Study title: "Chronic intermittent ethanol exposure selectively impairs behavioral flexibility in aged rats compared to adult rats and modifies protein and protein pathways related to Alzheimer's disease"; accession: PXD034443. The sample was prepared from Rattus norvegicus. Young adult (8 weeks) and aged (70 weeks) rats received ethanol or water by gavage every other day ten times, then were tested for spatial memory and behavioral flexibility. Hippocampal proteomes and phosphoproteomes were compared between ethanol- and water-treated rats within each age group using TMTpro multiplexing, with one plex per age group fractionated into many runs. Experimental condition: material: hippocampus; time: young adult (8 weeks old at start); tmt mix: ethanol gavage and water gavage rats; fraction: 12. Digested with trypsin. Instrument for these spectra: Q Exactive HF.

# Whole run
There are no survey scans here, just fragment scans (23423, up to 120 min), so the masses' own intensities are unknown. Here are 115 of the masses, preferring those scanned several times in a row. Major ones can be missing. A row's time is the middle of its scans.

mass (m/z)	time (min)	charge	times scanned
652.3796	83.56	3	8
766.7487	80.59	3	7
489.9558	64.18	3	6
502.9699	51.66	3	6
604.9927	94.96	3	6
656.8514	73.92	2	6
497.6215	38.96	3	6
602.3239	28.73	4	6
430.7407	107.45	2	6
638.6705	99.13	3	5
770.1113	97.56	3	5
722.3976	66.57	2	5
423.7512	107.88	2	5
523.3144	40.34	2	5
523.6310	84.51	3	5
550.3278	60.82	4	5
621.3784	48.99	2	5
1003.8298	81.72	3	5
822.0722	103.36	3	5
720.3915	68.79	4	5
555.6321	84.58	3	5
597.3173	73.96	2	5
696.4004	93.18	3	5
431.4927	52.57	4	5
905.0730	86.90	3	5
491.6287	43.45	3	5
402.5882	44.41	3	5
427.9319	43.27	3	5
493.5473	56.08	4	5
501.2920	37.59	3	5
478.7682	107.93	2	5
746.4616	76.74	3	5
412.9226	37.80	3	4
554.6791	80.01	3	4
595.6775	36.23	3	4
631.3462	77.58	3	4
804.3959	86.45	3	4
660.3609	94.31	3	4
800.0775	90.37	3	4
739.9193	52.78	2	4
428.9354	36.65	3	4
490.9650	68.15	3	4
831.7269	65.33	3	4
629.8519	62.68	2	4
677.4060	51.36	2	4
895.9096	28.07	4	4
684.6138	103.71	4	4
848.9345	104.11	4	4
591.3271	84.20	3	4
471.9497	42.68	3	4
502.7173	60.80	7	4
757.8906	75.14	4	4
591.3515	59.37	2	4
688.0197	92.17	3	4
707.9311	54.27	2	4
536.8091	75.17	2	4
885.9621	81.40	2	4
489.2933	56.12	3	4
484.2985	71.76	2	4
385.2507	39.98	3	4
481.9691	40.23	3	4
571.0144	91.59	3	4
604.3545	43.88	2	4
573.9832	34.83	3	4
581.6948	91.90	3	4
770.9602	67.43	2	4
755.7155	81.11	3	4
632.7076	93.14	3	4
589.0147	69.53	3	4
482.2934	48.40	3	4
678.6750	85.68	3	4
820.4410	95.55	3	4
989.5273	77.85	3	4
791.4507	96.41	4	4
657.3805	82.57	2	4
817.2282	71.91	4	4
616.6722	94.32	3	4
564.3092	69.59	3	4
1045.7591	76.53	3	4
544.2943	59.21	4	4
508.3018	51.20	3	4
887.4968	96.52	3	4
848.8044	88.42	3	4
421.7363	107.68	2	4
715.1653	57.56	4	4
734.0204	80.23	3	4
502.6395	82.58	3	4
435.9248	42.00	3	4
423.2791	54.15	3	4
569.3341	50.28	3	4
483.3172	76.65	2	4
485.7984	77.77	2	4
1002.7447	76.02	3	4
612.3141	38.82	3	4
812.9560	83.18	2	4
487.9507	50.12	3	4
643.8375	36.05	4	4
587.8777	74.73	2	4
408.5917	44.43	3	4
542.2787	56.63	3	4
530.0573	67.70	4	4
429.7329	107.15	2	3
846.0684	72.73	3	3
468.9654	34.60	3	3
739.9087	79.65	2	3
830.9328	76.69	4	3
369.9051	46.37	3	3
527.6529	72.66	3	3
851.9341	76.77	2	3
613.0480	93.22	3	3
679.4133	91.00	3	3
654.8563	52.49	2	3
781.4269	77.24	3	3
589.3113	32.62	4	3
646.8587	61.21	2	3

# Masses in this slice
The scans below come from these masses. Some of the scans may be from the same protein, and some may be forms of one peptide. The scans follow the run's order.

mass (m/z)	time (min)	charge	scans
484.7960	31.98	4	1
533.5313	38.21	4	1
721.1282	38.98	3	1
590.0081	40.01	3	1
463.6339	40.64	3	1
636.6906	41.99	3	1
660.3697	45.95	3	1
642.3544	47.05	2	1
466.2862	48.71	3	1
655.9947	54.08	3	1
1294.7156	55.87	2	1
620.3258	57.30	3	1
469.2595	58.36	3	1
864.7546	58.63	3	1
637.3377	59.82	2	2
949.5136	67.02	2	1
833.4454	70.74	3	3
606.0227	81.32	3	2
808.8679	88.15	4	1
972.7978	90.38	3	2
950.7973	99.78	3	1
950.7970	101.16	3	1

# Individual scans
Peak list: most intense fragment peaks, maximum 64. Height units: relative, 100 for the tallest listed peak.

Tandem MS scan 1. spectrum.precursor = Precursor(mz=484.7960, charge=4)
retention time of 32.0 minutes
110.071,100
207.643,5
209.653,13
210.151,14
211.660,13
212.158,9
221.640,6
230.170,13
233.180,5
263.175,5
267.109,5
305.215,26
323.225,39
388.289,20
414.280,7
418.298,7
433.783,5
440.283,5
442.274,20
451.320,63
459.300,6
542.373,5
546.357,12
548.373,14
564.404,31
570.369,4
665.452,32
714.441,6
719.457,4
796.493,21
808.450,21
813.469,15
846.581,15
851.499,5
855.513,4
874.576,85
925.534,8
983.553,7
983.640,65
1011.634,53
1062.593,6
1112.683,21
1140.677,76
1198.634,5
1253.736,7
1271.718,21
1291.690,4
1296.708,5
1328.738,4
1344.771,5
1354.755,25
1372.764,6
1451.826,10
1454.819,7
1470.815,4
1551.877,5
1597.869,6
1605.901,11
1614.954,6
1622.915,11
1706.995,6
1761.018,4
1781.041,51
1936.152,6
Ions assigned: 451.32 -> y1, 564.40 -> y2, 665.45 -> y3, 796.49 -> y4, 925.53 -> y5, 1062.59 -> y6, 442.27 -> b1, 221.64 -> b1^2+, 874.58 -> b2, 1011.63 -> b3, 1140.68 -> b4, 1271.72 -> b5, 1372.76 -> b6, 1354.76 -> b6-18, 414.28 -> a1, 846.58 -> a2, 983.64 -> a3, 1112.68 -> a4, 1344.77 -> a6, 1936.15 -> precursor, 267.11 -> HE internal, 542.37 -> K[+304.2071]H-28 internal, 570.37 -> K[+304.2071]H internal, 110.07 -> H immonium, 305.22 -> cleaved tag
Best candidate: [+304.2071]-HK[+304.2071]HEMTLK[+304.2071] (prob. 0.99)
From: Cyclic AMP-dependent transcription factor ATF-2 (Atf2, Q00969)

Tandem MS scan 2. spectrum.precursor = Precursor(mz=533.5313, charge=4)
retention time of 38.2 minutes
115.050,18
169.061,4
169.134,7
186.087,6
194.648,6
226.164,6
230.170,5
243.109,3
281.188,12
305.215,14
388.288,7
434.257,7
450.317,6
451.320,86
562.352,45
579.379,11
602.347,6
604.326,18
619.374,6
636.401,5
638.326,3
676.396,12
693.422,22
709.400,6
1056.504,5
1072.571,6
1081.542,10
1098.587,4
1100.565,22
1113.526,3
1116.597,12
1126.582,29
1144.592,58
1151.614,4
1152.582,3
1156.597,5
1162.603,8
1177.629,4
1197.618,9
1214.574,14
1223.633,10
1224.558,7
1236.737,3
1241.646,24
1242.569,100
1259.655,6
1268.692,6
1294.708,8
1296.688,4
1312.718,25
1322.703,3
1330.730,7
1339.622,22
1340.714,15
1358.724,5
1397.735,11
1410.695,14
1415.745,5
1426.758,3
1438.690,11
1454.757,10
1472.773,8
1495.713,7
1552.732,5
Ions assigned: 451.32 -> y1, 226.16 -> y1^2+, 579.38 -> y2, 636.40 -> y3, 693.42 -> y4, 434.26 -> b1, 1056.50 -> b6, 1113.53 -> b7, 1242.57 -> b8, 1339.62 -> b9, 1438.69 -> b10, 1495.71 -> b11, 1552.73 -> b12, 562.35 -> y2-17, 619.37 -> y3-17, 676.40 -> y4-17, 604.33 -> b3-98, 1144.59 -> b8-98, 1224.56 -> b8-18, 1241.65 -> b9-98, 1340.71 -> b10-98, 1397.74 -> b11-98, 1454.76 -> b12-98, 1214.57 -> a8, 1410.70 -> a10, 115.05 -> GG internal, 186.09 -> GQ internal, 243.11 -> GGQ internal, 638.33 -> PTRGEP internal, 305.22 -> cleaved tag
Best candidate: [+304.2071]-ETS[+79.9663]PTRGEPVGGQK[+304.2071] (prob. 0.75); or [+304.2071]-ET[+79.9663]SPTRGEPVGGQK[+304.2071] (prob. 0.20)
The peaks do not settle the modification site.
From: Microtubule-associated protein 1A (Map1a, P34926)

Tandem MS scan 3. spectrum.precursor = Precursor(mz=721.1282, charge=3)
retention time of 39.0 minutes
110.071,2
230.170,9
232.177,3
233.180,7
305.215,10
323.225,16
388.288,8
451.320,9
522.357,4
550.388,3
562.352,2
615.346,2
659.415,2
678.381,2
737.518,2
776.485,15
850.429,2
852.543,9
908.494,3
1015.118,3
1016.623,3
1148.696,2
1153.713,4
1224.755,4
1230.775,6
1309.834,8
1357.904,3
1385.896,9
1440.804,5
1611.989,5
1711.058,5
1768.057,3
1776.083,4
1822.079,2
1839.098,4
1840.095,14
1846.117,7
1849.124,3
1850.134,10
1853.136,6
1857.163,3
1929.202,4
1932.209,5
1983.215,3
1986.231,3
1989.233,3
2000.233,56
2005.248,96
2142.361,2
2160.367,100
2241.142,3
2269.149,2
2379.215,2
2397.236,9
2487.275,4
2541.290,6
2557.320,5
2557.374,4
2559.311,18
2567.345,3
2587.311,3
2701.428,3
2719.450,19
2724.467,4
Ions assigned: 451.32 -> y1, 550.39 -> y2, 776.49 -> y4, 1309.83 -> y6, 737.52 -> b1, 852.54 -> b2, 1385.90 -> b4, 1611.99 -> b6, 1711.06 -> b7, 1357.90 -> a4, 305.22 -> cleaved tag
Best candidate: [+304.2071]-K[+304.2071]DTK[+304.2071]PEVK[+304.2071] (prob. 0.90)
From: Microtubule-associated protein 1A (Map1a, P34926)

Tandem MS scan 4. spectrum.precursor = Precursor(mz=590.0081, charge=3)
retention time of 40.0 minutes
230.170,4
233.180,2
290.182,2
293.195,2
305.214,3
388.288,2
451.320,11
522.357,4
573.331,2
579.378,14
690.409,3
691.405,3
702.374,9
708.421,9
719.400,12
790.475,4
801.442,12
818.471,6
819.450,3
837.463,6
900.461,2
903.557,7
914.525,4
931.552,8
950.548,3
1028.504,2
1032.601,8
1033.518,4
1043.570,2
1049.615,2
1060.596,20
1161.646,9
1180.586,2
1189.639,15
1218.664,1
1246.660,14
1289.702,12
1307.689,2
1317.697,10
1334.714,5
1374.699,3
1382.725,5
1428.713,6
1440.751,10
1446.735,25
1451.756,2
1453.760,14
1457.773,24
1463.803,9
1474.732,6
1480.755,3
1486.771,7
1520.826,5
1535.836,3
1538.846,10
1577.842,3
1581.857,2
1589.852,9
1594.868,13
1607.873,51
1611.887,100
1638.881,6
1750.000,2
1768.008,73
Ions assigned: 451.32 -> y1, 522.36 -> y2, 579.38 -> y3, 708.42 -> y4, 837.46 -> y5, 950.55 -> y6, 1049.62 -> y7, 719.40 -> b3, 818.47 -> b4, 931.55 -> b5, 1060.60 -> b6, 1189.64 -> b7, 1246.66 -> b8, 1317.70 -> b9, 690.41 -> y4-18, 819.45 -> y5-18, 1289.70 -> y9-18, 573.33 -> b2-17, 702.37 -> b3-17, 801.44 -> b4-17, 914.53 -> b5-17, 1043.57 -> b6-17, 691.41 -> a3, 790.48 -> a4, 903.56 -> a5, 1032.60 -> a6, 1161.65 -> a7, 1218.66 -> a8, 1768.01 -> precursor, 305.21 -> cleaved tag
Best candidate: [+304.2071]-REEVLEEGAK[+304.2071] (prob. 0.99)
From: Microtubule-associated protein 1A (Map1a, P34926)

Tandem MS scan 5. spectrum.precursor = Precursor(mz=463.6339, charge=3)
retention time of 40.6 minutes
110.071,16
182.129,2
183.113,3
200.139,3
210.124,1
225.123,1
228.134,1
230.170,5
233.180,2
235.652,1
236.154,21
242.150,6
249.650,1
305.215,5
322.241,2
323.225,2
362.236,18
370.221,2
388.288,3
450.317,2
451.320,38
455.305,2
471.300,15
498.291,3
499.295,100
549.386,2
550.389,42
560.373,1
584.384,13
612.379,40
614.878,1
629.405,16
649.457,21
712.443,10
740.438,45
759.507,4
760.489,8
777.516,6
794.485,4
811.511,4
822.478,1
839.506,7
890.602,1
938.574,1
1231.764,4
Ions assigned: 451.32 -> y1, 550.39 -> y2, 649.46 -> y3, 777.52 -> y4, 890.60 -> y5, 362.24 -> b1, 499.30 -> b2, 612.38 -> b3, 740.44 -> b4, 839.51 -> b5, 938.57 -> b6, 759.51 -> y4-18, 760.49 -> y4-17, 822.48 -> b5-17, 471.30 -> a2, 584.38 -> a3, 712.44 -> a4, 811.51 -> a5, 200.14 -> QV-28 internal, 228.13 -> QV internal, 242.15 -> LQ internal, 110.07 -> H immonium, 305.22 -> cleaved tag
Best candidate: [+304.2071]-GHLQVVK[+304.2071] (prob. 0.99)
From: E3 ubiquitin-protein ligase MIB1 (Mib1, D3ZUV2)

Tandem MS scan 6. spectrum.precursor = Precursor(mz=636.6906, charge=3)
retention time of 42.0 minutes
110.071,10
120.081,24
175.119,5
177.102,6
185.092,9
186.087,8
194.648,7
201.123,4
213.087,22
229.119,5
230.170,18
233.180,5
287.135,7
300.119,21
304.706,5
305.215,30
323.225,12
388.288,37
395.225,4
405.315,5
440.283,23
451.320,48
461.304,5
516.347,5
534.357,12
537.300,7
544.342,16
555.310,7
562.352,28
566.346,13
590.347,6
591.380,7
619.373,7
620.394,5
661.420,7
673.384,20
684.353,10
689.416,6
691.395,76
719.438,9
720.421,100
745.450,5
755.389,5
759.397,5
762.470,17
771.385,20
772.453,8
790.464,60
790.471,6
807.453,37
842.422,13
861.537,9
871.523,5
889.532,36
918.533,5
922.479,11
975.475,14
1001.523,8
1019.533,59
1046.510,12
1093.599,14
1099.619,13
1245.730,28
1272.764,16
Ions assigned: 451.32 -> y1, 566.35 -> y2, 720.42 -> y4, 807.45 -> y5, 922.48 -> y6, 1019.53 -> y7, 562.35 -> b2, 691.40 -> b3, 790.46 -> b4, 889.53 -> b5, 395.23 -> y5-18^2+, 1001.52 -> y7-18, 544.34 -> b2-18, 673.38 -> b3-18, 772.45 -> b4-18, 871.52 -> b5-18, 534.36 -> a2, 762.47 -> a4, 861.54 -> a5, 185.09 -> SP internal, 201.12 -> EV-28 internal, 213.09 -> PD internal, 229.12 -> EV internal, 300.12 -> PDS internal, 661.42 -> K[+304.2071]EV internal, 305.22 -> cleaved tag
Best candidate: EK[+304.2071]EVVPDSPGDK[+304.2071] (prob. 0.99)
From: Microtubule-associated protein 1A (Map1a, P34926)

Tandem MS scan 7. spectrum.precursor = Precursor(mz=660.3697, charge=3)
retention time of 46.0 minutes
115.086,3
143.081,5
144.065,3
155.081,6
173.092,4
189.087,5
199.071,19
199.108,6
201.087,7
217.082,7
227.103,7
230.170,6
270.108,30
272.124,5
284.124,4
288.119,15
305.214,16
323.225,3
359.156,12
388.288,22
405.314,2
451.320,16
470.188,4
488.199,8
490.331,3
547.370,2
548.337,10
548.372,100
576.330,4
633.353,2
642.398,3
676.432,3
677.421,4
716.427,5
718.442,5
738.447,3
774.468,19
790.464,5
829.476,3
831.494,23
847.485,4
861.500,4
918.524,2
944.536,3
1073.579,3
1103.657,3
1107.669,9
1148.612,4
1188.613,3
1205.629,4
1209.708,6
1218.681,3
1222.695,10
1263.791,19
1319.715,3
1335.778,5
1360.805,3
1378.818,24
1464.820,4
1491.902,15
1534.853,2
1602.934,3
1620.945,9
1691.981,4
Ions assigned: 451.32 -> y1, 548.37 -> y2, 677.42 -> y3, 774.47 -> y4, 831.49 -> y5, 1263.79 -> y6, 1378.82 -> y7, 1491.90 -> y8, 1620.95 -> y9, 1691.98 -> y10, 217.08 -> b2, 288.12 -> b3, 359.16 -> b4, 488.20 -> b5, 1148.61 -> b8, 1205.63 -> b9, 1360.81 -> y7-18, 1602.93 -> y9-18, 199.07 -> b2-18, 270.11 -> b3-18, 470.19 -> b5-18, 1188.61 -> b9-17, 189.09 -> a2, 115.09 -> AA-28 internal, 143.08 -> AA internal, 155.08 -> GP internal, 173.09 -> TA internal, 199.11 -> PE-28 internal, 201.09 -> AE internal, 227.10 -> PE internal, 272.12 -> AAE internal, 284.12 -> GPE internal, 490.33 -> K[+304.2071]G internal, 548.34 -> DK[+304.2071] internal, 716.43 -> K[+304.2071]GPE internal, 718.44 -> LDK[+304.2071]G internal, 790.46 -> ELDK[+304.2071] internal, 305.21 -> cleaved tag
Best candidate: DTAAELDK[+304.2071]GPEPK[+304.2071] (prob. 0.99)
From: Microtubule-associated protein 1A (Map1a, P34926)

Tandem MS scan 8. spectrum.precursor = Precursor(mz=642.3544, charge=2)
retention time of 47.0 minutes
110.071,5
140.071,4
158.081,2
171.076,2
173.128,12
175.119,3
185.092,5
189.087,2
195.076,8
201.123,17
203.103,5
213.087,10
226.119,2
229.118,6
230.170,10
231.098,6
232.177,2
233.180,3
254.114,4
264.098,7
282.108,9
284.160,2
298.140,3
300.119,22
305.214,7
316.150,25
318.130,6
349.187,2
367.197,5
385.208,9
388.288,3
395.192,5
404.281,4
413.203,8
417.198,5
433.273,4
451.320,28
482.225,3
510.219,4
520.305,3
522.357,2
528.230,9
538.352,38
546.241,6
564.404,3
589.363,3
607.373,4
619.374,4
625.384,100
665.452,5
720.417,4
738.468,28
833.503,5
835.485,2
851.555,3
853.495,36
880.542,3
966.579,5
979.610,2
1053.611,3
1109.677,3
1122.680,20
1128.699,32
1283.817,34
Ions assigned: 451.32 -> y1, 538.35 -> y2, 625.38 -> y3, 738.47 -> y4, 853.50 -> y5, 966.58 -> y6, 1053.61 -> y7, 231.10 -> b2, 318.13 -> b3, 546.24 -> b5, 607.37 -> y3-18, 835.49 -> y5-18, 213.09 -> b2-18, 300.12 -> b3-18, 413.20 -> b4-18, 528.23 -> b5-18, 203.10 -> a2, 171.08 -> TS-18 internal, 173.13 -> SL-28 internal, 189.09 -> TS internal, 201.12 -> SL internal, 229.12 -> LD internal, 298.14 -> SLD-18 internal, 316.15 -> SLD internal, 417.20 -> TSLD internal, 305.21 -> cleaved tag
Best candidate: ETSLDISSK[+304.2071] (prob. 0.99)
From: Microtubule-associated protein 1A (Map1a, P34926)

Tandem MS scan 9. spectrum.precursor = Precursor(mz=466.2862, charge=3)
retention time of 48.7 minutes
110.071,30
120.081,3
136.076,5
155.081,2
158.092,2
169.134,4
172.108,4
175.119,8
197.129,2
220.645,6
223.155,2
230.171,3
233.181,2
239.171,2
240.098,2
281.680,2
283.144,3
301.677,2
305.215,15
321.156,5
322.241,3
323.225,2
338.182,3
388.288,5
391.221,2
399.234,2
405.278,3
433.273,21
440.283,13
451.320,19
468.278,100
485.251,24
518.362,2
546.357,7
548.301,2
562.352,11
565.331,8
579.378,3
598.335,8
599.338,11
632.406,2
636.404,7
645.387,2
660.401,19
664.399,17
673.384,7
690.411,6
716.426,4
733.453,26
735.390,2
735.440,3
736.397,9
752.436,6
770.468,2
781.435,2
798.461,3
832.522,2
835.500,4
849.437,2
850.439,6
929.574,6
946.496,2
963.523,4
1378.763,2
Ions assigned: 451.32 -> y1, 579.38 -> y2, 733.45 -> y4, 832.52 -> y5, 929.57 -> y6, 468.28 -> b1, 565.33 -> b2, 664.40 -> b3, 735.44 -> b4, 562.35 -> y2-17, 281.68 -> y2-17^2+, 645.39 -> y3-17, 716.43 -> y4-17, 440.28 -> a1, 636.40 -> a3, 155.08 -> AT[-18.0106] internal, 169.13 -> PV-28 internal, 197.13 -> PV internal, 136.08 -> Y immonium, 305.22 -> cleaved tag
Best candidate: [+304.2071]-YPVAT[-18.0106]QK[+304.2071] (prob. 0.90)
From: Microtubule-associated protein 1A (Map1a, P34926)

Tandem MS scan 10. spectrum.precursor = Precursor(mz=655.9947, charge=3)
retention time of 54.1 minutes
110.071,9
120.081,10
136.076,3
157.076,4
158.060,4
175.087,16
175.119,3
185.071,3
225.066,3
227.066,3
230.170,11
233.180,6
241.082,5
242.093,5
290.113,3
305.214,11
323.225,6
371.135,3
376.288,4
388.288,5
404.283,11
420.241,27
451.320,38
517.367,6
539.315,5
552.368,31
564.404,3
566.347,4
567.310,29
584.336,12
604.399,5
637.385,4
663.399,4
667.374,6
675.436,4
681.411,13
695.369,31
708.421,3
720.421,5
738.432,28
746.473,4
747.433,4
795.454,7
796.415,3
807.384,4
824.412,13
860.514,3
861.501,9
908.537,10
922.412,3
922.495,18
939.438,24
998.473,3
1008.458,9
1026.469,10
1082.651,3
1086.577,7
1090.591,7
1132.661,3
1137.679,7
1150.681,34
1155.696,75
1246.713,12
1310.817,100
Ions assigned: 451.32 -> y1, 552.37 -> y2, 681.41 -> y3, 738.43 -> y4, 420.24 -> b1, 567.31 -> b2, 695.37 -> b3, 824.41 -> b4, 939.44 -> b5, 1026.47 -> b6, 663.40 -> y3-18, 720.42 -> y4-18, 922.50 -> y5-18, 807.38 -> b4-17, 922.41 -> b5-17, 1008.46 -> b6-18, 539.32 -> a2, 667.37 -> a3, 796.42 -> a4, 998.47 -> a6, 290.11 -> SW[+15.9949] internal, 120.08 -> F immonium, 305.21 -> cleaved tag
Best candidate: [+304.2071]-DFQEDSW[+15.9949]GETK[+304.2071] (prob. 0.90)
From: Microtubule-associated protein 1A (Map1a, P34926)

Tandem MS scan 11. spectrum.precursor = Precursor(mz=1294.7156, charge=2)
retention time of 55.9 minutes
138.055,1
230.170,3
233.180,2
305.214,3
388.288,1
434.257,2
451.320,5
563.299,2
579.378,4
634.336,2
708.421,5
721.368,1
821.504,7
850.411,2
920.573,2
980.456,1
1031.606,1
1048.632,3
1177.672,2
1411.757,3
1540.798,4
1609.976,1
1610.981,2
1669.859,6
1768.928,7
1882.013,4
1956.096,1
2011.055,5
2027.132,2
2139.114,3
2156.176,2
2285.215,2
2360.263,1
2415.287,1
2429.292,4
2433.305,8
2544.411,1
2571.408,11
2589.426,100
Ions assigned: 451.32 -> y1, 579.38 -> y2, 708.42 -> y3, 821.50 -> y4, 920.57 -> y5, 1048.63 -> y6, 1177.67 -> y7, 1609.98 -> y8, 434.26 -> b1, 563.30 -> b2, 634.34 -> b3, 721.37 -> b4, 850.41 -> b5, 1411.76 -> b7, 1540.80 -> b8, 1031.61 -> y6-17, 305.21 -> cleaved tag, 1610.98 -> y8 13C
Best candidate: [+304.2071]-EEASEEK[+304.2071]EQVLEQK[+304.2071] (prob. 0.99)
From: Microtubule-associated protein 1A (Map1a, P34926)

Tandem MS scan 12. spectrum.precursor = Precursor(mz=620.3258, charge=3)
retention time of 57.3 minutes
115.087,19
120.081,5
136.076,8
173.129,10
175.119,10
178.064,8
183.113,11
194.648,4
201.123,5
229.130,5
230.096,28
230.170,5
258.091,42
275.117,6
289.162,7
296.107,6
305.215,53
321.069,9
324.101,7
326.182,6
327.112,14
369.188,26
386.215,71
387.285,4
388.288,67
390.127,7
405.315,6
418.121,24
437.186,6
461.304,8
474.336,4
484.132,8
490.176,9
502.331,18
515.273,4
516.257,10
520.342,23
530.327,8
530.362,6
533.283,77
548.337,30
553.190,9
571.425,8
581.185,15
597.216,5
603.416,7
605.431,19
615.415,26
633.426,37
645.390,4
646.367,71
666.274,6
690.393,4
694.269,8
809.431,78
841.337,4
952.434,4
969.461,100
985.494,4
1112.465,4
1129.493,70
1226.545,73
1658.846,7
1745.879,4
Ions assigned: 175.12 -> y1, 289.16 -> y3, 386.22 -> y4, 533.28 -> y5, 646.37 -> y6, 809.43 -> y7, 969.46 -> y8, 1129.49 -> y9, 1226.55 -> y10, 1658.85 -> y11, 1745.88 -> y12, 201.12 -> b2, 633.43 -> b3, 369.19 -> y4-17, 516.26 -> y5-17, 952.43 -> y8-17, 1112.47 -> y9-17, 183.11 -> b2-18, 615.42 -> b3-18, 173.13 -> a2, 605.43 -> a3, 230.10 -> PC[+57.0215]-28 internal, 258.09 -> PC[+57.0215] internal, 296.11 -> C[+57.0215]Y-28 internal, 321.07 -> C[+57.0215]C[+57.0215] internal, 324.10 -> C[+57.0215]Y internal, 418.12 -> PC[+57.0215]C[+57.0215] internal, 437.19 -> C[+57.0215]YI internal, 484.13 -> C[+57.0215]C[+57.0215]Y internal, 502.33 -> SK[+304.2071]-18 internal, 520.34 -> SK[+304.2071] internal, 530.36 -> K[+304.2071]P internal, 581.19 -> PC[+57.0215]C[+57.0215]Y internal, 597.22 -> C[+57.0215]C[+57.0215]YI internal, 690.39 -> K[+304.2071]PC[+57.0215] internal, 694.27 -> PC[+57.0215]C[+57.0215]YI internal, 841.34 -> PC[+57.0215]C[+57.0215]YIF internal, 120.08 -> F immonium, 136.08 -> Y immonium, 305.22 -> cleaved tag
Best candidate: LSK[+304.2071]PC[+57.0215]C[+57.0215]YIFPGGR (prob. 0.99)
From: Microtubule-associated protein 1A (Map1a, P34926) (or a close relative)

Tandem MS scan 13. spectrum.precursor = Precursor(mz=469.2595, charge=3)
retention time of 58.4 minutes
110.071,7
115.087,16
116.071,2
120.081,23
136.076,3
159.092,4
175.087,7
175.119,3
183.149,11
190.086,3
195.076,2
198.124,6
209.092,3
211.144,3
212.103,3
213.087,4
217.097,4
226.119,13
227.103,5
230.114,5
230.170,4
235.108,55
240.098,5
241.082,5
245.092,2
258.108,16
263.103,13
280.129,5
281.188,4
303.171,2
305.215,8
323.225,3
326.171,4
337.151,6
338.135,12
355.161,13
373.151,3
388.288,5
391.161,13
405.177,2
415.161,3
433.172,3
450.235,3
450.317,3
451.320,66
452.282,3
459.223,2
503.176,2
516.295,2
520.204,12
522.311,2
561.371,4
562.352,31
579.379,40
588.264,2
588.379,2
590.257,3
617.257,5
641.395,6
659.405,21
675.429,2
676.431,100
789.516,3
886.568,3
Ions assigned: 451.32 -> y1, 579.38 -> y2, 676.43 -> y3, 789.52 -> y4, 886.57 -> y5, 263.10 -> b2, 391.16 -> b3, 520.20 -> b4, 617.26 -> b5, 561.37 -> y2-18, 562.35 -> y2-17, 659.41 -> y3-17, 245.09 -> b2-18, 373.15 -> b3-18, 503.18 -> b4-17, 235.11 -> a2, 183.15 -> PL-28 internal, 198.12 -> PQ-28 internal, 209.09 -> EP-18 internal, 211.14 -> PL internal, 226.12 -> PQ internal, 227.10 -> EP internal, 230.11 -> QE-28 internal, 240.10 -> QE-18 internal, 258.11 -> QE internal, 337.15 -> QEP-18 internal, 355.16 -> QEP internal, 405.18 -> FQE internal, 120.08 -> F immonium, 305.22 -> cleaved tag
Best candidate: DFQEPLPQK[+304.2071] (prob. 0.99)
From: Microtubule-associated protein 1A (Map1a, P34926)

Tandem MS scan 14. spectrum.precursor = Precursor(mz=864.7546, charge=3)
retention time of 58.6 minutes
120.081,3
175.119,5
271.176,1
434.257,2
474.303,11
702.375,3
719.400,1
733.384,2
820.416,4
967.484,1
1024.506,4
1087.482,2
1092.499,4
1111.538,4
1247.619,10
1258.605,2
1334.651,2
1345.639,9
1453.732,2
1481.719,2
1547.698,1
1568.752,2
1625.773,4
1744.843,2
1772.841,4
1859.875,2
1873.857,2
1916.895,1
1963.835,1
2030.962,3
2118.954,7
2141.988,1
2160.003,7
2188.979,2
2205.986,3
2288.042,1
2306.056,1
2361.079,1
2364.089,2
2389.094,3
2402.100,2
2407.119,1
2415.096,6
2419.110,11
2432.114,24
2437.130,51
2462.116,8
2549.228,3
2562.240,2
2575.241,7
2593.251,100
Ions assigned: 175.12 -> y1, 474.30 -> y4, 733.38 -> y7, 820.42 -> y8, 967.48 -> y9, 1024.51 -> y10, 1111.54 -> y11, 1258.61 -> y12, 1345.64 -> y13, 1547.70 -> y15, 1873.86 -> y18, 434.26 -> b1, 719.40 -> b3, 1247.62 -> b8, 1334.65 -> b9, 1481.72 -> b10, 1568.75 -> b11, 1625.77 -> b12, 1772.84 -> b13, 1859.88 -> b14, 1916.90 -> b15, 2118.95 -> b17, 2205.99 -> b18, 271.18 -> y2-17, 2141.99 -> y20-17, 702.38 -> b3-17, 2288.04 -> b19-17, 1453.73 -> a10, 1744.84 -> a13, 120.08 -> F immonium
Best candidate: [+304.2071]-EERPTQSDSFSGFSGSDSVLR (prob. 0.99)
From: Raftlin family member 2 (Rftn2, A0ABK0LKZ9)

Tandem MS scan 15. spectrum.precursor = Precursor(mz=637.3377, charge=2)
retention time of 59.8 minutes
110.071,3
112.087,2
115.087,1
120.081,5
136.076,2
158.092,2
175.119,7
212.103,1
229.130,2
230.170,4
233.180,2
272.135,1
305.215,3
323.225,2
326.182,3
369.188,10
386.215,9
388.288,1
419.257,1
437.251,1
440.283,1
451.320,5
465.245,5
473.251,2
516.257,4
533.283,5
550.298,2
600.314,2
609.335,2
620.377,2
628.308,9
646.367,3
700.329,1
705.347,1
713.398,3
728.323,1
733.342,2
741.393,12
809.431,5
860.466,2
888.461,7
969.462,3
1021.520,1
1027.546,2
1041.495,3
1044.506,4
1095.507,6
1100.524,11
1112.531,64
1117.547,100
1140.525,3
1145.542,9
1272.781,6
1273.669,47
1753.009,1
Compared with scan 12, the neutral mass is about 585.29 Da lighter. The peaks in common include that scan's y1, y4, y5, y6 and y7.
Ions assigned: 175.12 -> y1, 386.22 -> y4, 533.28 -> y5, 646.37 -> y6, 809.43 -> y7, 465.25 -> b1, 628.31 -> b2, 741.39 -> b3, 888.46 -> b4, 158.09 -> y1-17, 272.14 -> y3-17, 369.19 -> y4-17, 516.26 -> y5-17, 437.25 -> a1, 600.31 -> a2, 713.40 -> a3, 860.47 -> a4, 1273.67 -> precursor, 212.10 -> PGG internal, 112.09 -> R-17 immonium, 120.08 -> F immonium, 136.08 -> Y immonium, 305.22 -> cleaved tag
Best candidate: [+304.2071]-C[+57.0215]YIFPGGR (prob. 0.99)
From: Microtubule-associated protein 1A (Map1a, P34926) (or a close relative)

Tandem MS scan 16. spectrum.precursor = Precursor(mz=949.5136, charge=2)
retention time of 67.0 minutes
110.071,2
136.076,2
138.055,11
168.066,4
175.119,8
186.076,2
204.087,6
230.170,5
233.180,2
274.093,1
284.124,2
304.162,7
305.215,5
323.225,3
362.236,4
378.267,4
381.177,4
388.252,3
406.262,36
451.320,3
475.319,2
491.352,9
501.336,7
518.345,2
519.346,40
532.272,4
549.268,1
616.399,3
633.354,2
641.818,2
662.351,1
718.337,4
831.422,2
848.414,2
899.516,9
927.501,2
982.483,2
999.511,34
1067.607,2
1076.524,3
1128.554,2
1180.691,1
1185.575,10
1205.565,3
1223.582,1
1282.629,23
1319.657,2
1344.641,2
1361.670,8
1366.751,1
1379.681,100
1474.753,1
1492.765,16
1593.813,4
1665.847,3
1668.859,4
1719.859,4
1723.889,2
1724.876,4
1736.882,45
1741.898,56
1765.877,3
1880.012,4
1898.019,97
Ions assigned: 175.12 -> y1, 304.16 -> y2, 532.27 -> y4, 718.34 -> y6, 831.42 -> y7, 999.51 -> y9, 1128.55 -> y10, 1185.58 -> y11, 1282.63 -> y12, 641.82 -> y12^2+, 1379.68 -> y13, 1492.77 -> y14, 406.26 -> b1, 519.35 -> b2, 616.40 -> b3, 899.52 -> b6, 1067.61 -> b8, 1180.69 -> b9, 1366.75 -> b11, 982.48 -> y9-17, 1361.67 -> y13-18, 1474.75 -> y14-18, 501.34 -> b2-18, 378.27 -> a1, 491.35 -> a2, 1898.02 -> precursor, 284.12 -> PGE internal, 381.18 -> PPGE internal, 549.27 -> PPGEPA internal, 305.22 -> cleaved tag
Best candidate: [+304.2071]-TLPPGEPALGEVEER (prob. 0.99)
From: Microtubule-associated protein 1A (Map1a, P34926)

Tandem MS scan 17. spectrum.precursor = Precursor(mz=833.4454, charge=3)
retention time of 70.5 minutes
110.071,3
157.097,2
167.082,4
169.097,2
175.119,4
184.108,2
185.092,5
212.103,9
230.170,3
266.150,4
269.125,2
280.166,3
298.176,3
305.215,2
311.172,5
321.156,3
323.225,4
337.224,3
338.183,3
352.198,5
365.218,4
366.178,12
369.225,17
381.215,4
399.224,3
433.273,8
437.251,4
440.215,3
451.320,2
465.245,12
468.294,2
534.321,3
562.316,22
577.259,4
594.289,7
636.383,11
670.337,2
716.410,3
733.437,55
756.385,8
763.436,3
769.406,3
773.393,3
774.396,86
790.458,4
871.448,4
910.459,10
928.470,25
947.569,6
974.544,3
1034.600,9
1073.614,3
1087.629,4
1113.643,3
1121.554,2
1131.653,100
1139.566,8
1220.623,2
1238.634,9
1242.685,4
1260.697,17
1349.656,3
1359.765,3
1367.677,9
Ions assigned: 175.12 -> y1, 369.23 -> y3, 468.29 -> y4, 636.38 -> y6, 733.44 -> y7, 947.57 -> y9, 1034.60 -> y10, 1131.65 -> y11, 1260.70 -> y12, 1359.77 -> y13, 433.27 -> b1, 562.32 -> b2, 774.40 -> b4, 871.45 -> b5, 928.47 -> b6, 1139.57 -> b8, 1238.63 -> b9, 1367.68 -> b10, 352.20 -> y3-17, 716.41 -> y7-17, 1113.64 -> y11-18, 1242.69 -> y12-18, 756.39 -> b4-18, 910.46 -> b6-18, 1121.55 -> b8-18, 1220.62 -> b9-18, 1349.66 -> b10-18, 534.32 -> a2, 157.10 -> PS-28 internal, 167.08 -> PS-18 internal, 169.10 -> PA internal, 184.11 -> PN-28 internal, 185.09 -> PS internal, 212.10 -> PN internal, 266.15 -> PPA internal, 269.13 -> GPN internal, 280.17 -> PSI-18 internal, 298.18 -> PSI internal, 311.17 -> PNV internal, 365.22 -> PPAV internal, 366.18 -> PGPN internal, 399.22 -> PSIT internal, 440.22 -> PNVE internal, 465.25 -> PGPNV internal, 594.29 -> PGPNVE internal, 305.22 -> cleaved tag
Best candidate: [+304.2071]-QEPDPGPNVEPSITPPAVPPR (prob. 0.99)
From: Microtubule-associated protein 1A (Map1a, P34926)

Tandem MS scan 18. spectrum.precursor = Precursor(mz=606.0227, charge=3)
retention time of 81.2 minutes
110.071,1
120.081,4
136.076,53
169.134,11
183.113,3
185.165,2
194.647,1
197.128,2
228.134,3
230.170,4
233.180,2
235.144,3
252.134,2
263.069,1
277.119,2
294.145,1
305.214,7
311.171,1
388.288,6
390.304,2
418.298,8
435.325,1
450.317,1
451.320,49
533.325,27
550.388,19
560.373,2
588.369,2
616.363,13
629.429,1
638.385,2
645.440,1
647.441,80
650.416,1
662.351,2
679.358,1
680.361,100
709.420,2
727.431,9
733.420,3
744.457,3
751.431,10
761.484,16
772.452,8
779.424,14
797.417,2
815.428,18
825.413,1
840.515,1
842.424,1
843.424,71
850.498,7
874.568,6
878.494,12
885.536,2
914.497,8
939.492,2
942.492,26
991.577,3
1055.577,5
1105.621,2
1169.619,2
Ions assigned: 451.32 -> y1, 550.39 -> y2, 647.44 -> y3, 761.48 -> y4, 874.57 -> y5, 418.30 -> b1, 533.33 -> b2, 680.36 -> b3, 843.42 -> b4, 942.49 -> b5, 1055.58 -> b6, 1169.62 -> b7, 629.43 -> y3-18, 744.46 -> y4-17, 616.36 -> b3-64, 662.35 -> b3-18, 779.42 -> b4-64, 825.41 -> b4-18, 878.49 -> b5-64, 991.58 -> b6-64, 1105.62 -> b7-64, 390.30 -> a1, 815.43 -> a4, 914.50 -> a5, 169.13 -> PV-28 internal, 197.13 -> PV internal, 228.13 -> LN internal, 263.07 -> DM[+15.9949] internal, 311.17 -> NPV internal, 136.08 -> Y immonium, 305.21 -> cleaved tag
Best candidate: [+304.2071]-LDM[+15.9949]YVLNPVK[+304.2071] (prob. 0.99)
From: Microtubule-associated protein 1A (Map1a, P34926)

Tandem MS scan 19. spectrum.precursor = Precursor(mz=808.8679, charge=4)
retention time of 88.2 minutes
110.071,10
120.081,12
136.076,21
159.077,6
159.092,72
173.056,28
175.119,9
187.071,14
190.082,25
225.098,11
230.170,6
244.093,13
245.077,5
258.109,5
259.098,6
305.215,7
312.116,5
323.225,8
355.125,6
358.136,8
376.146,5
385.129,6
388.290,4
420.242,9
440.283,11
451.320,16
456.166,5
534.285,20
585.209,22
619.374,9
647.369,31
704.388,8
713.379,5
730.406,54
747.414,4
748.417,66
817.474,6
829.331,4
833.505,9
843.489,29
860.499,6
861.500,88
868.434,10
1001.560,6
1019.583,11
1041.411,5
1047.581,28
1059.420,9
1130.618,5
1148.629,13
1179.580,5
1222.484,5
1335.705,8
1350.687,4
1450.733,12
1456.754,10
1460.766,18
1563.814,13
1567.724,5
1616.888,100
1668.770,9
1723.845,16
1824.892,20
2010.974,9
Ions assigned: 175.12 -> y1, 868.43 -> y7, 110.07 -> H immonium, 120.08 -> F immonium, 136.08 -> Y immonium, 159.09 -> W immonium, 305.22 -> cleaved tag
Best candidate: [+304.2071]-SHC[+57.0215]AEPFTEYWTC[+57.0215]LDYSSMQLFR (prob. 0.60); or anything else (prob. 0.40)
From: NADH dehydrogenase [ubiquinone] 1 alpha subcomplex subunit 8 (Ndufa8, F7EXQ7), if the peptide is right

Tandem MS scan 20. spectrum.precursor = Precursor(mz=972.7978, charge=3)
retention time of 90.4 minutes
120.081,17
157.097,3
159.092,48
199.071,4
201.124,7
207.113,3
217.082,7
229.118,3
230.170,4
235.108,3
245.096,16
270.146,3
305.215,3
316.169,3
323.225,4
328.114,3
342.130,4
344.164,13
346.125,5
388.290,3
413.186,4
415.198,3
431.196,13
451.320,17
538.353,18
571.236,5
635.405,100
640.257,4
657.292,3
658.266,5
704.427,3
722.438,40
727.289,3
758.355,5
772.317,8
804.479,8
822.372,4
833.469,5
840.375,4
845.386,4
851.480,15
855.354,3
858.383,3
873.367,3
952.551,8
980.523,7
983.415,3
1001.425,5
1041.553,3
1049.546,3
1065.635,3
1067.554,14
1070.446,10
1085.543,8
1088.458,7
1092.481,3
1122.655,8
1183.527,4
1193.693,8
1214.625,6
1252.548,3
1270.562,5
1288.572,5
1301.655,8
Ions assigned: 451.32 -> y1, 538.35 -> y2, 635.41 -> y3, 722.44 -> y4, 851.48 -> y5, 980.52 -> y6, 1067.55 -> y7, 1214.63 -> y8, 1301.66 -> y9, 229.12 -> b2, 431.20 -> b3, 758.36 -> b6, 845.39 -> b7, 704.43 -> y4-18, 833.47 -> y5-18, 1049.55 -> y7-18, 413.19 -> b3-18, 201.12 -> a2, 199.07 -> DT-18 internal, 207.11 -> SF-28 internal, 217.08 -> DT internal, 235.11 -> SF internal, 328.11 -> EDT-18 internal, 342.13 -> PED internal, 346.13 -> EDT internal, 415.20 -> PMVS internal, 571.24 -> PEDTQ internal, 658.27 -> PEDTQS internal, 120.08 -> F immonium, 159.09 -> W immonium, 305.22 -> cleaved tag
Best candidate: DLW[+15.9949]PMVSPEDTQSLSFSEESPSK[+304.2071] (prob. 0.85); or DLWPM[+15.9949]VSPEDTQSLSFSEESPSK[+304.2071] (prob. 0.15)
The peaks do not settle the modification site.
From: Microtubule-associated protein 1A (Map1a, P34926)

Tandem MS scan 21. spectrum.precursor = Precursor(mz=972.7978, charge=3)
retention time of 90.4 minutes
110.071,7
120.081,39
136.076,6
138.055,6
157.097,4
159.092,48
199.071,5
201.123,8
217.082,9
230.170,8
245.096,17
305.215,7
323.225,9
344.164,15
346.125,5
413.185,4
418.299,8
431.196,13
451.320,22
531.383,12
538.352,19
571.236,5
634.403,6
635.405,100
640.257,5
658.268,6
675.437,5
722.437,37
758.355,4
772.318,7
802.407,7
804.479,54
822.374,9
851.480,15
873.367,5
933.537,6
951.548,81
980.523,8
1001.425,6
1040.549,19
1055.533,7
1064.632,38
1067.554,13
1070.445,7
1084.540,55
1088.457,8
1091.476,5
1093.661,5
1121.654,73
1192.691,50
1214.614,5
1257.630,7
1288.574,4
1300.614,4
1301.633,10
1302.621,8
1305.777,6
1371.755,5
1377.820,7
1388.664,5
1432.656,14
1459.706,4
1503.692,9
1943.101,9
The same precursor as scan 20 and at about the same time. Shared peaks include scan 20's y1, y2, y3, y4, y5, y6, y7 and y8.
Ions assigned: 451.32 -> y1, 538.35 -> y2, 635.41 -> y3, 722.44 -> y4, 851.48 -> y5, 980.52 -> y6, 1067.55 -> y7, 1214.61 -> y8, 431.20 -> b3, 758.36 -> b6, 413.19 -> b3-18, 201.12 -> a2, 346.13 -> EDT internal, 571.24 -> PEDTQ internal, 658.27 -> PEDTQS internal, 120.08 -> F immonium, 159.09 -> W immonium, 305.22 -> cleaved tag
Best candidate: DLW[+15.9949]PMVSPEDTQSLSFSEESPSK[+304.2071] (prob. 0.98)
From: Microtubule-associated protein 1A (Map1a, P34926)

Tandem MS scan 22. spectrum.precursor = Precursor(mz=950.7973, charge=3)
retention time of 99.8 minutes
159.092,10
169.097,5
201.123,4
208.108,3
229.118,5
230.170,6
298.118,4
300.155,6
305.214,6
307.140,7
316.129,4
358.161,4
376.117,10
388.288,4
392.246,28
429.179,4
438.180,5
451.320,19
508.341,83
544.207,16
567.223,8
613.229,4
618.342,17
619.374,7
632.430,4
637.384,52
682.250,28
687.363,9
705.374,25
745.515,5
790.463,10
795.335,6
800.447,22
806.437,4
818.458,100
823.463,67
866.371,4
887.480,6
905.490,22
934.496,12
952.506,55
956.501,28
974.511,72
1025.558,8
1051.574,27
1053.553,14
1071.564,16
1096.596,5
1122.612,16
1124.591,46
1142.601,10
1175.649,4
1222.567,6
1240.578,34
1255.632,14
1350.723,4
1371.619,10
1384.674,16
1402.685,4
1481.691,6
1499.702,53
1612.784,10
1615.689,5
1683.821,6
Ions assigned: 451.32 -> y1, 508.34 -> y2, 637.38 -> y3, 823.46 -> y4, 952.51 -> y5, 1051.57 -> y6, 1122.61 -> y7, 1350.72 -> y9, 392.25 -> b1, 618.34 -> b3, 705.37 -> b4, 818.46 -> b5, 905.49 -> b6, 1240.58 -> b9, 1371.62 -> b10, 1615.69 -> b12, 619.37 -> y3-18, 806.44 -> y4-17, 934.50 -> y5-18, 687.36 -> b4-18, 800.45 -> b5-18, 887.48 -> b6-18, 974.51 -> b7-98, 1071.56 -> b8-98, 1142.60 -> b9-98, 1222.57 -> b9-18, 1402.69 -> b11-98, 790.46 -> a5, 169.10 -> PA internal, 201.12 -> SL internal, 229.12 -> DL internal, 298.12 -> EW-18 internal, 300.16 -> DLA internal, 316.13 -> EW internal, 358.16 -> EDL internal, 376.12 -> MED internal, 429.18 -> PAME internal, 544.21 -> PAMED internal, 159.09 -> W immonium, 305.21 -> cleaved tag
Best candidate: [+304.2071]-SPESLSS[+79.9663]PAMEDLAVEWEGK[+304.2071] (prob. 0.98)
From: Microtubule-associated protein 1A (Map1a, P34926)

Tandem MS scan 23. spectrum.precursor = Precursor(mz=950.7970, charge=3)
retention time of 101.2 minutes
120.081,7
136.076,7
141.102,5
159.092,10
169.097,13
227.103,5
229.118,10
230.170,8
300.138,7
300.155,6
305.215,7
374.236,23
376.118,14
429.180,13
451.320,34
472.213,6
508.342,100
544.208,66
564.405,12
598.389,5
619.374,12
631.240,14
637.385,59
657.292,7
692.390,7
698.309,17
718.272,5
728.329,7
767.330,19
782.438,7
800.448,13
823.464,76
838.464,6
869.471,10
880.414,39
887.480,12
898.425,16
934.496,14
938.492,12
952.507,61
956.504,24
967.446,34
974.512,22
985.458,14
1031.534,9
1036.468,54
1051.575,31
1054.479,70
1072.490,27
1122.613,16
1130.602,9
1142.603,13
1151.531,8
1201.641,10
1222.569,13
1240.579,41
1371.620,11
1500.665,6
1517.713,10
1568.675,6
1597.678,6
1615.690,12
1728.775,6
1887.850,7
The same precursor as scan 22. A modification may sit on another residue here, which would move the fragments between the two sites. Shared peaks include scan 22's b12, y1, y2, y3, y4, y5, y6 and y7.
Ions assigned: 451.32 -> y1, 508.34 -> y2, 637.39 -> y3, 823.46 -> y4, 952.51 -> y5, 1051.58 -> y6, 1122.61 -> y7, 472.21 -> b1, 698.31 -> b3, 898.43 -> b5, 985.46 -> b6, 1072.49 -> b7, 1240.58 -> b9, 1371.62 -> b10, 1500.67 -> b11, 1615.69 -> b12, 1728.78 -> b13, 619.37 -> y3-18, 934.50 -> y5-18, 767.33 -> b4-18, 800.45 -> b5-98, 880.41 -> b5-18, 887.48 -> b6-98, 967.45 -> b6-18, 974.51 -> b7-98, 1054.48 -> b7-18, 1151.53 -> b8-18, 1142.60 -> b9-98, 1222.57 -> b9-18, 1517.71 -> b12-98, 1597.68 -> b12-18, 141.10 -> PA-28 internal, 169.10 -> PA internal, 227.10 -> PE internal, 229.12 -> DL internal, 300.14 -> PAM internal, 300.16 -> DLA internal, 376.12 -> MED internal, 429.18 -> PAME internal, 544.21 -> PAMED internal, 657.29 -> PAMEDL internal, 159.09 -> W immonium, 305.22 -> cleaved tag
Best candidate: [+304.2071]-S[+79.9663]PESLSSPAMEDLAVEWEGK[+304.2071] (prob. 0.99)
From: Microtubule-associated protein 1A (Map1a, P34926)

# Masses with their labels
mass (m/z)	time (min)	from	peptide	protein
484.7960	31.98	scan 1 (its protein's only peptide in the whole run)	[+304.2071]-HK[+304.2071]HEMTLK[+304.2071]	Atf2 (rests on one peptide)
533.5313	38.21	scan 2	[+304.2071]-ETS[+79.9663]PTRGEPVGGQK[+304.2071] (site uncertain)	Map1a
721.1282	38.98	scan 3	[+304.2071]-K[+304.2071]DTK[+304.2071]PEVK[+304.2071]	Map1a
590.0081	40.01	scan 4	[+304.2071]-REEVLEEGAK[+304.2071]	Map1a
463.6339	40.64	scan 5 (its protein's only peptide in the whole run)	[+304.2071]-GHLQVVK[+304.2071]	Mib1 (rests on one peptide)
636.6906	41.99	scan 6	EK[+304.2071]EVVPDSPGDK[+304.2071]	Map1a
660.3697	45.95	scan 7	DTAAELDK[+304.2071]GPEPK[+304.2071]	Map1a
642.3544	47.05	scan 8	ETSLDISSK[+304.2071]	Map1a
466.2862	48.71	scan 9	[+304.2071]-YPVAT[-18.0106]QK[+304.2071]	Map1a
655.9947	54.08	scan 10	[+304.2071]-DFQEDSW[+15.9949]GETK[+304.2071]	Map1a
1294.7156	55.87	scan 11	[+304.2071]-EEASEEK[+304.2071]EQVLEQK[+304.2071]	Map1a
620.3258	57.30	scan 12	LSK[+304.2071]PC[+57.0215]C[+57.0215]YIFPGGR	Map1a (or a close relative)
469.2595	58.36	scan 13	DFQEPLPQK[+304.2071]	Map1a
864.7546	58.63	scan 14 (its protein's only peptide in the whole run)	[+304.2071]-EERPTQSDSFSGFSGSDSVLR	Rftn2 (rests on one peptide)
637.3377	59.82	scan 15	[+304.2071]-C[+57.0215]YIFPGGR	Map1a (or a close relative)
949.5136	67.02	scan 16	[+304.2071]-TLPPGEPALGEVEER	Map1a
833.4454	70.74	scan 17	[+304.2071]-QEPDPGPNVEPSITPPAVPPR	Map1a
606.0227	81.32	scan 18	[+304.2071]-LDM[+15.9949]YVLNPVK[+304.2071]	Map1a
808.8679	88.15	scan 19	[+304.2071]-SHC[+57.0215]AEPFTEYWTC[+57.0215]LDYSSMQLFR (uncertain)	Ndufa8, if the peptide is right
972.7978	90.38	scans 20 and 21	DLW[+15.9949]PMVSPEDTQSLSFSEESPSK[+304.2071]	Map1a
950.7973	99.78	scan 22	[+304.2071]-SPESLSS[+79.9663]PAMEDLAVEWEGK[+304.2071]	Map1a
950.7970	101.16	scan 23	[+304.2071]-S[+79.9663]PESLSSPAMEDLAVEWEGK[+304.2071]	Map1a

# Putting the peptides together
- Scans 2, 3, 4, 6, 7, 8, 9, 10, 11, 12, 13, 15, 16, 17, 18, 20, 21, 22 and 23: 17 peptides of Microtubule-associated protein 1A (Map1a, P34926). These scans cover residues 35-47, 198-207, 291-297, 337-346, 450-457, 591-602, 963-977, 1017-1027, 1172-1203, 1301-1320, 1387-1399, 1501-1514, 1620-1633, 1723-1731 and 2013-2033 of its 2774 residues. 2 of the peptides could also come from a close relative.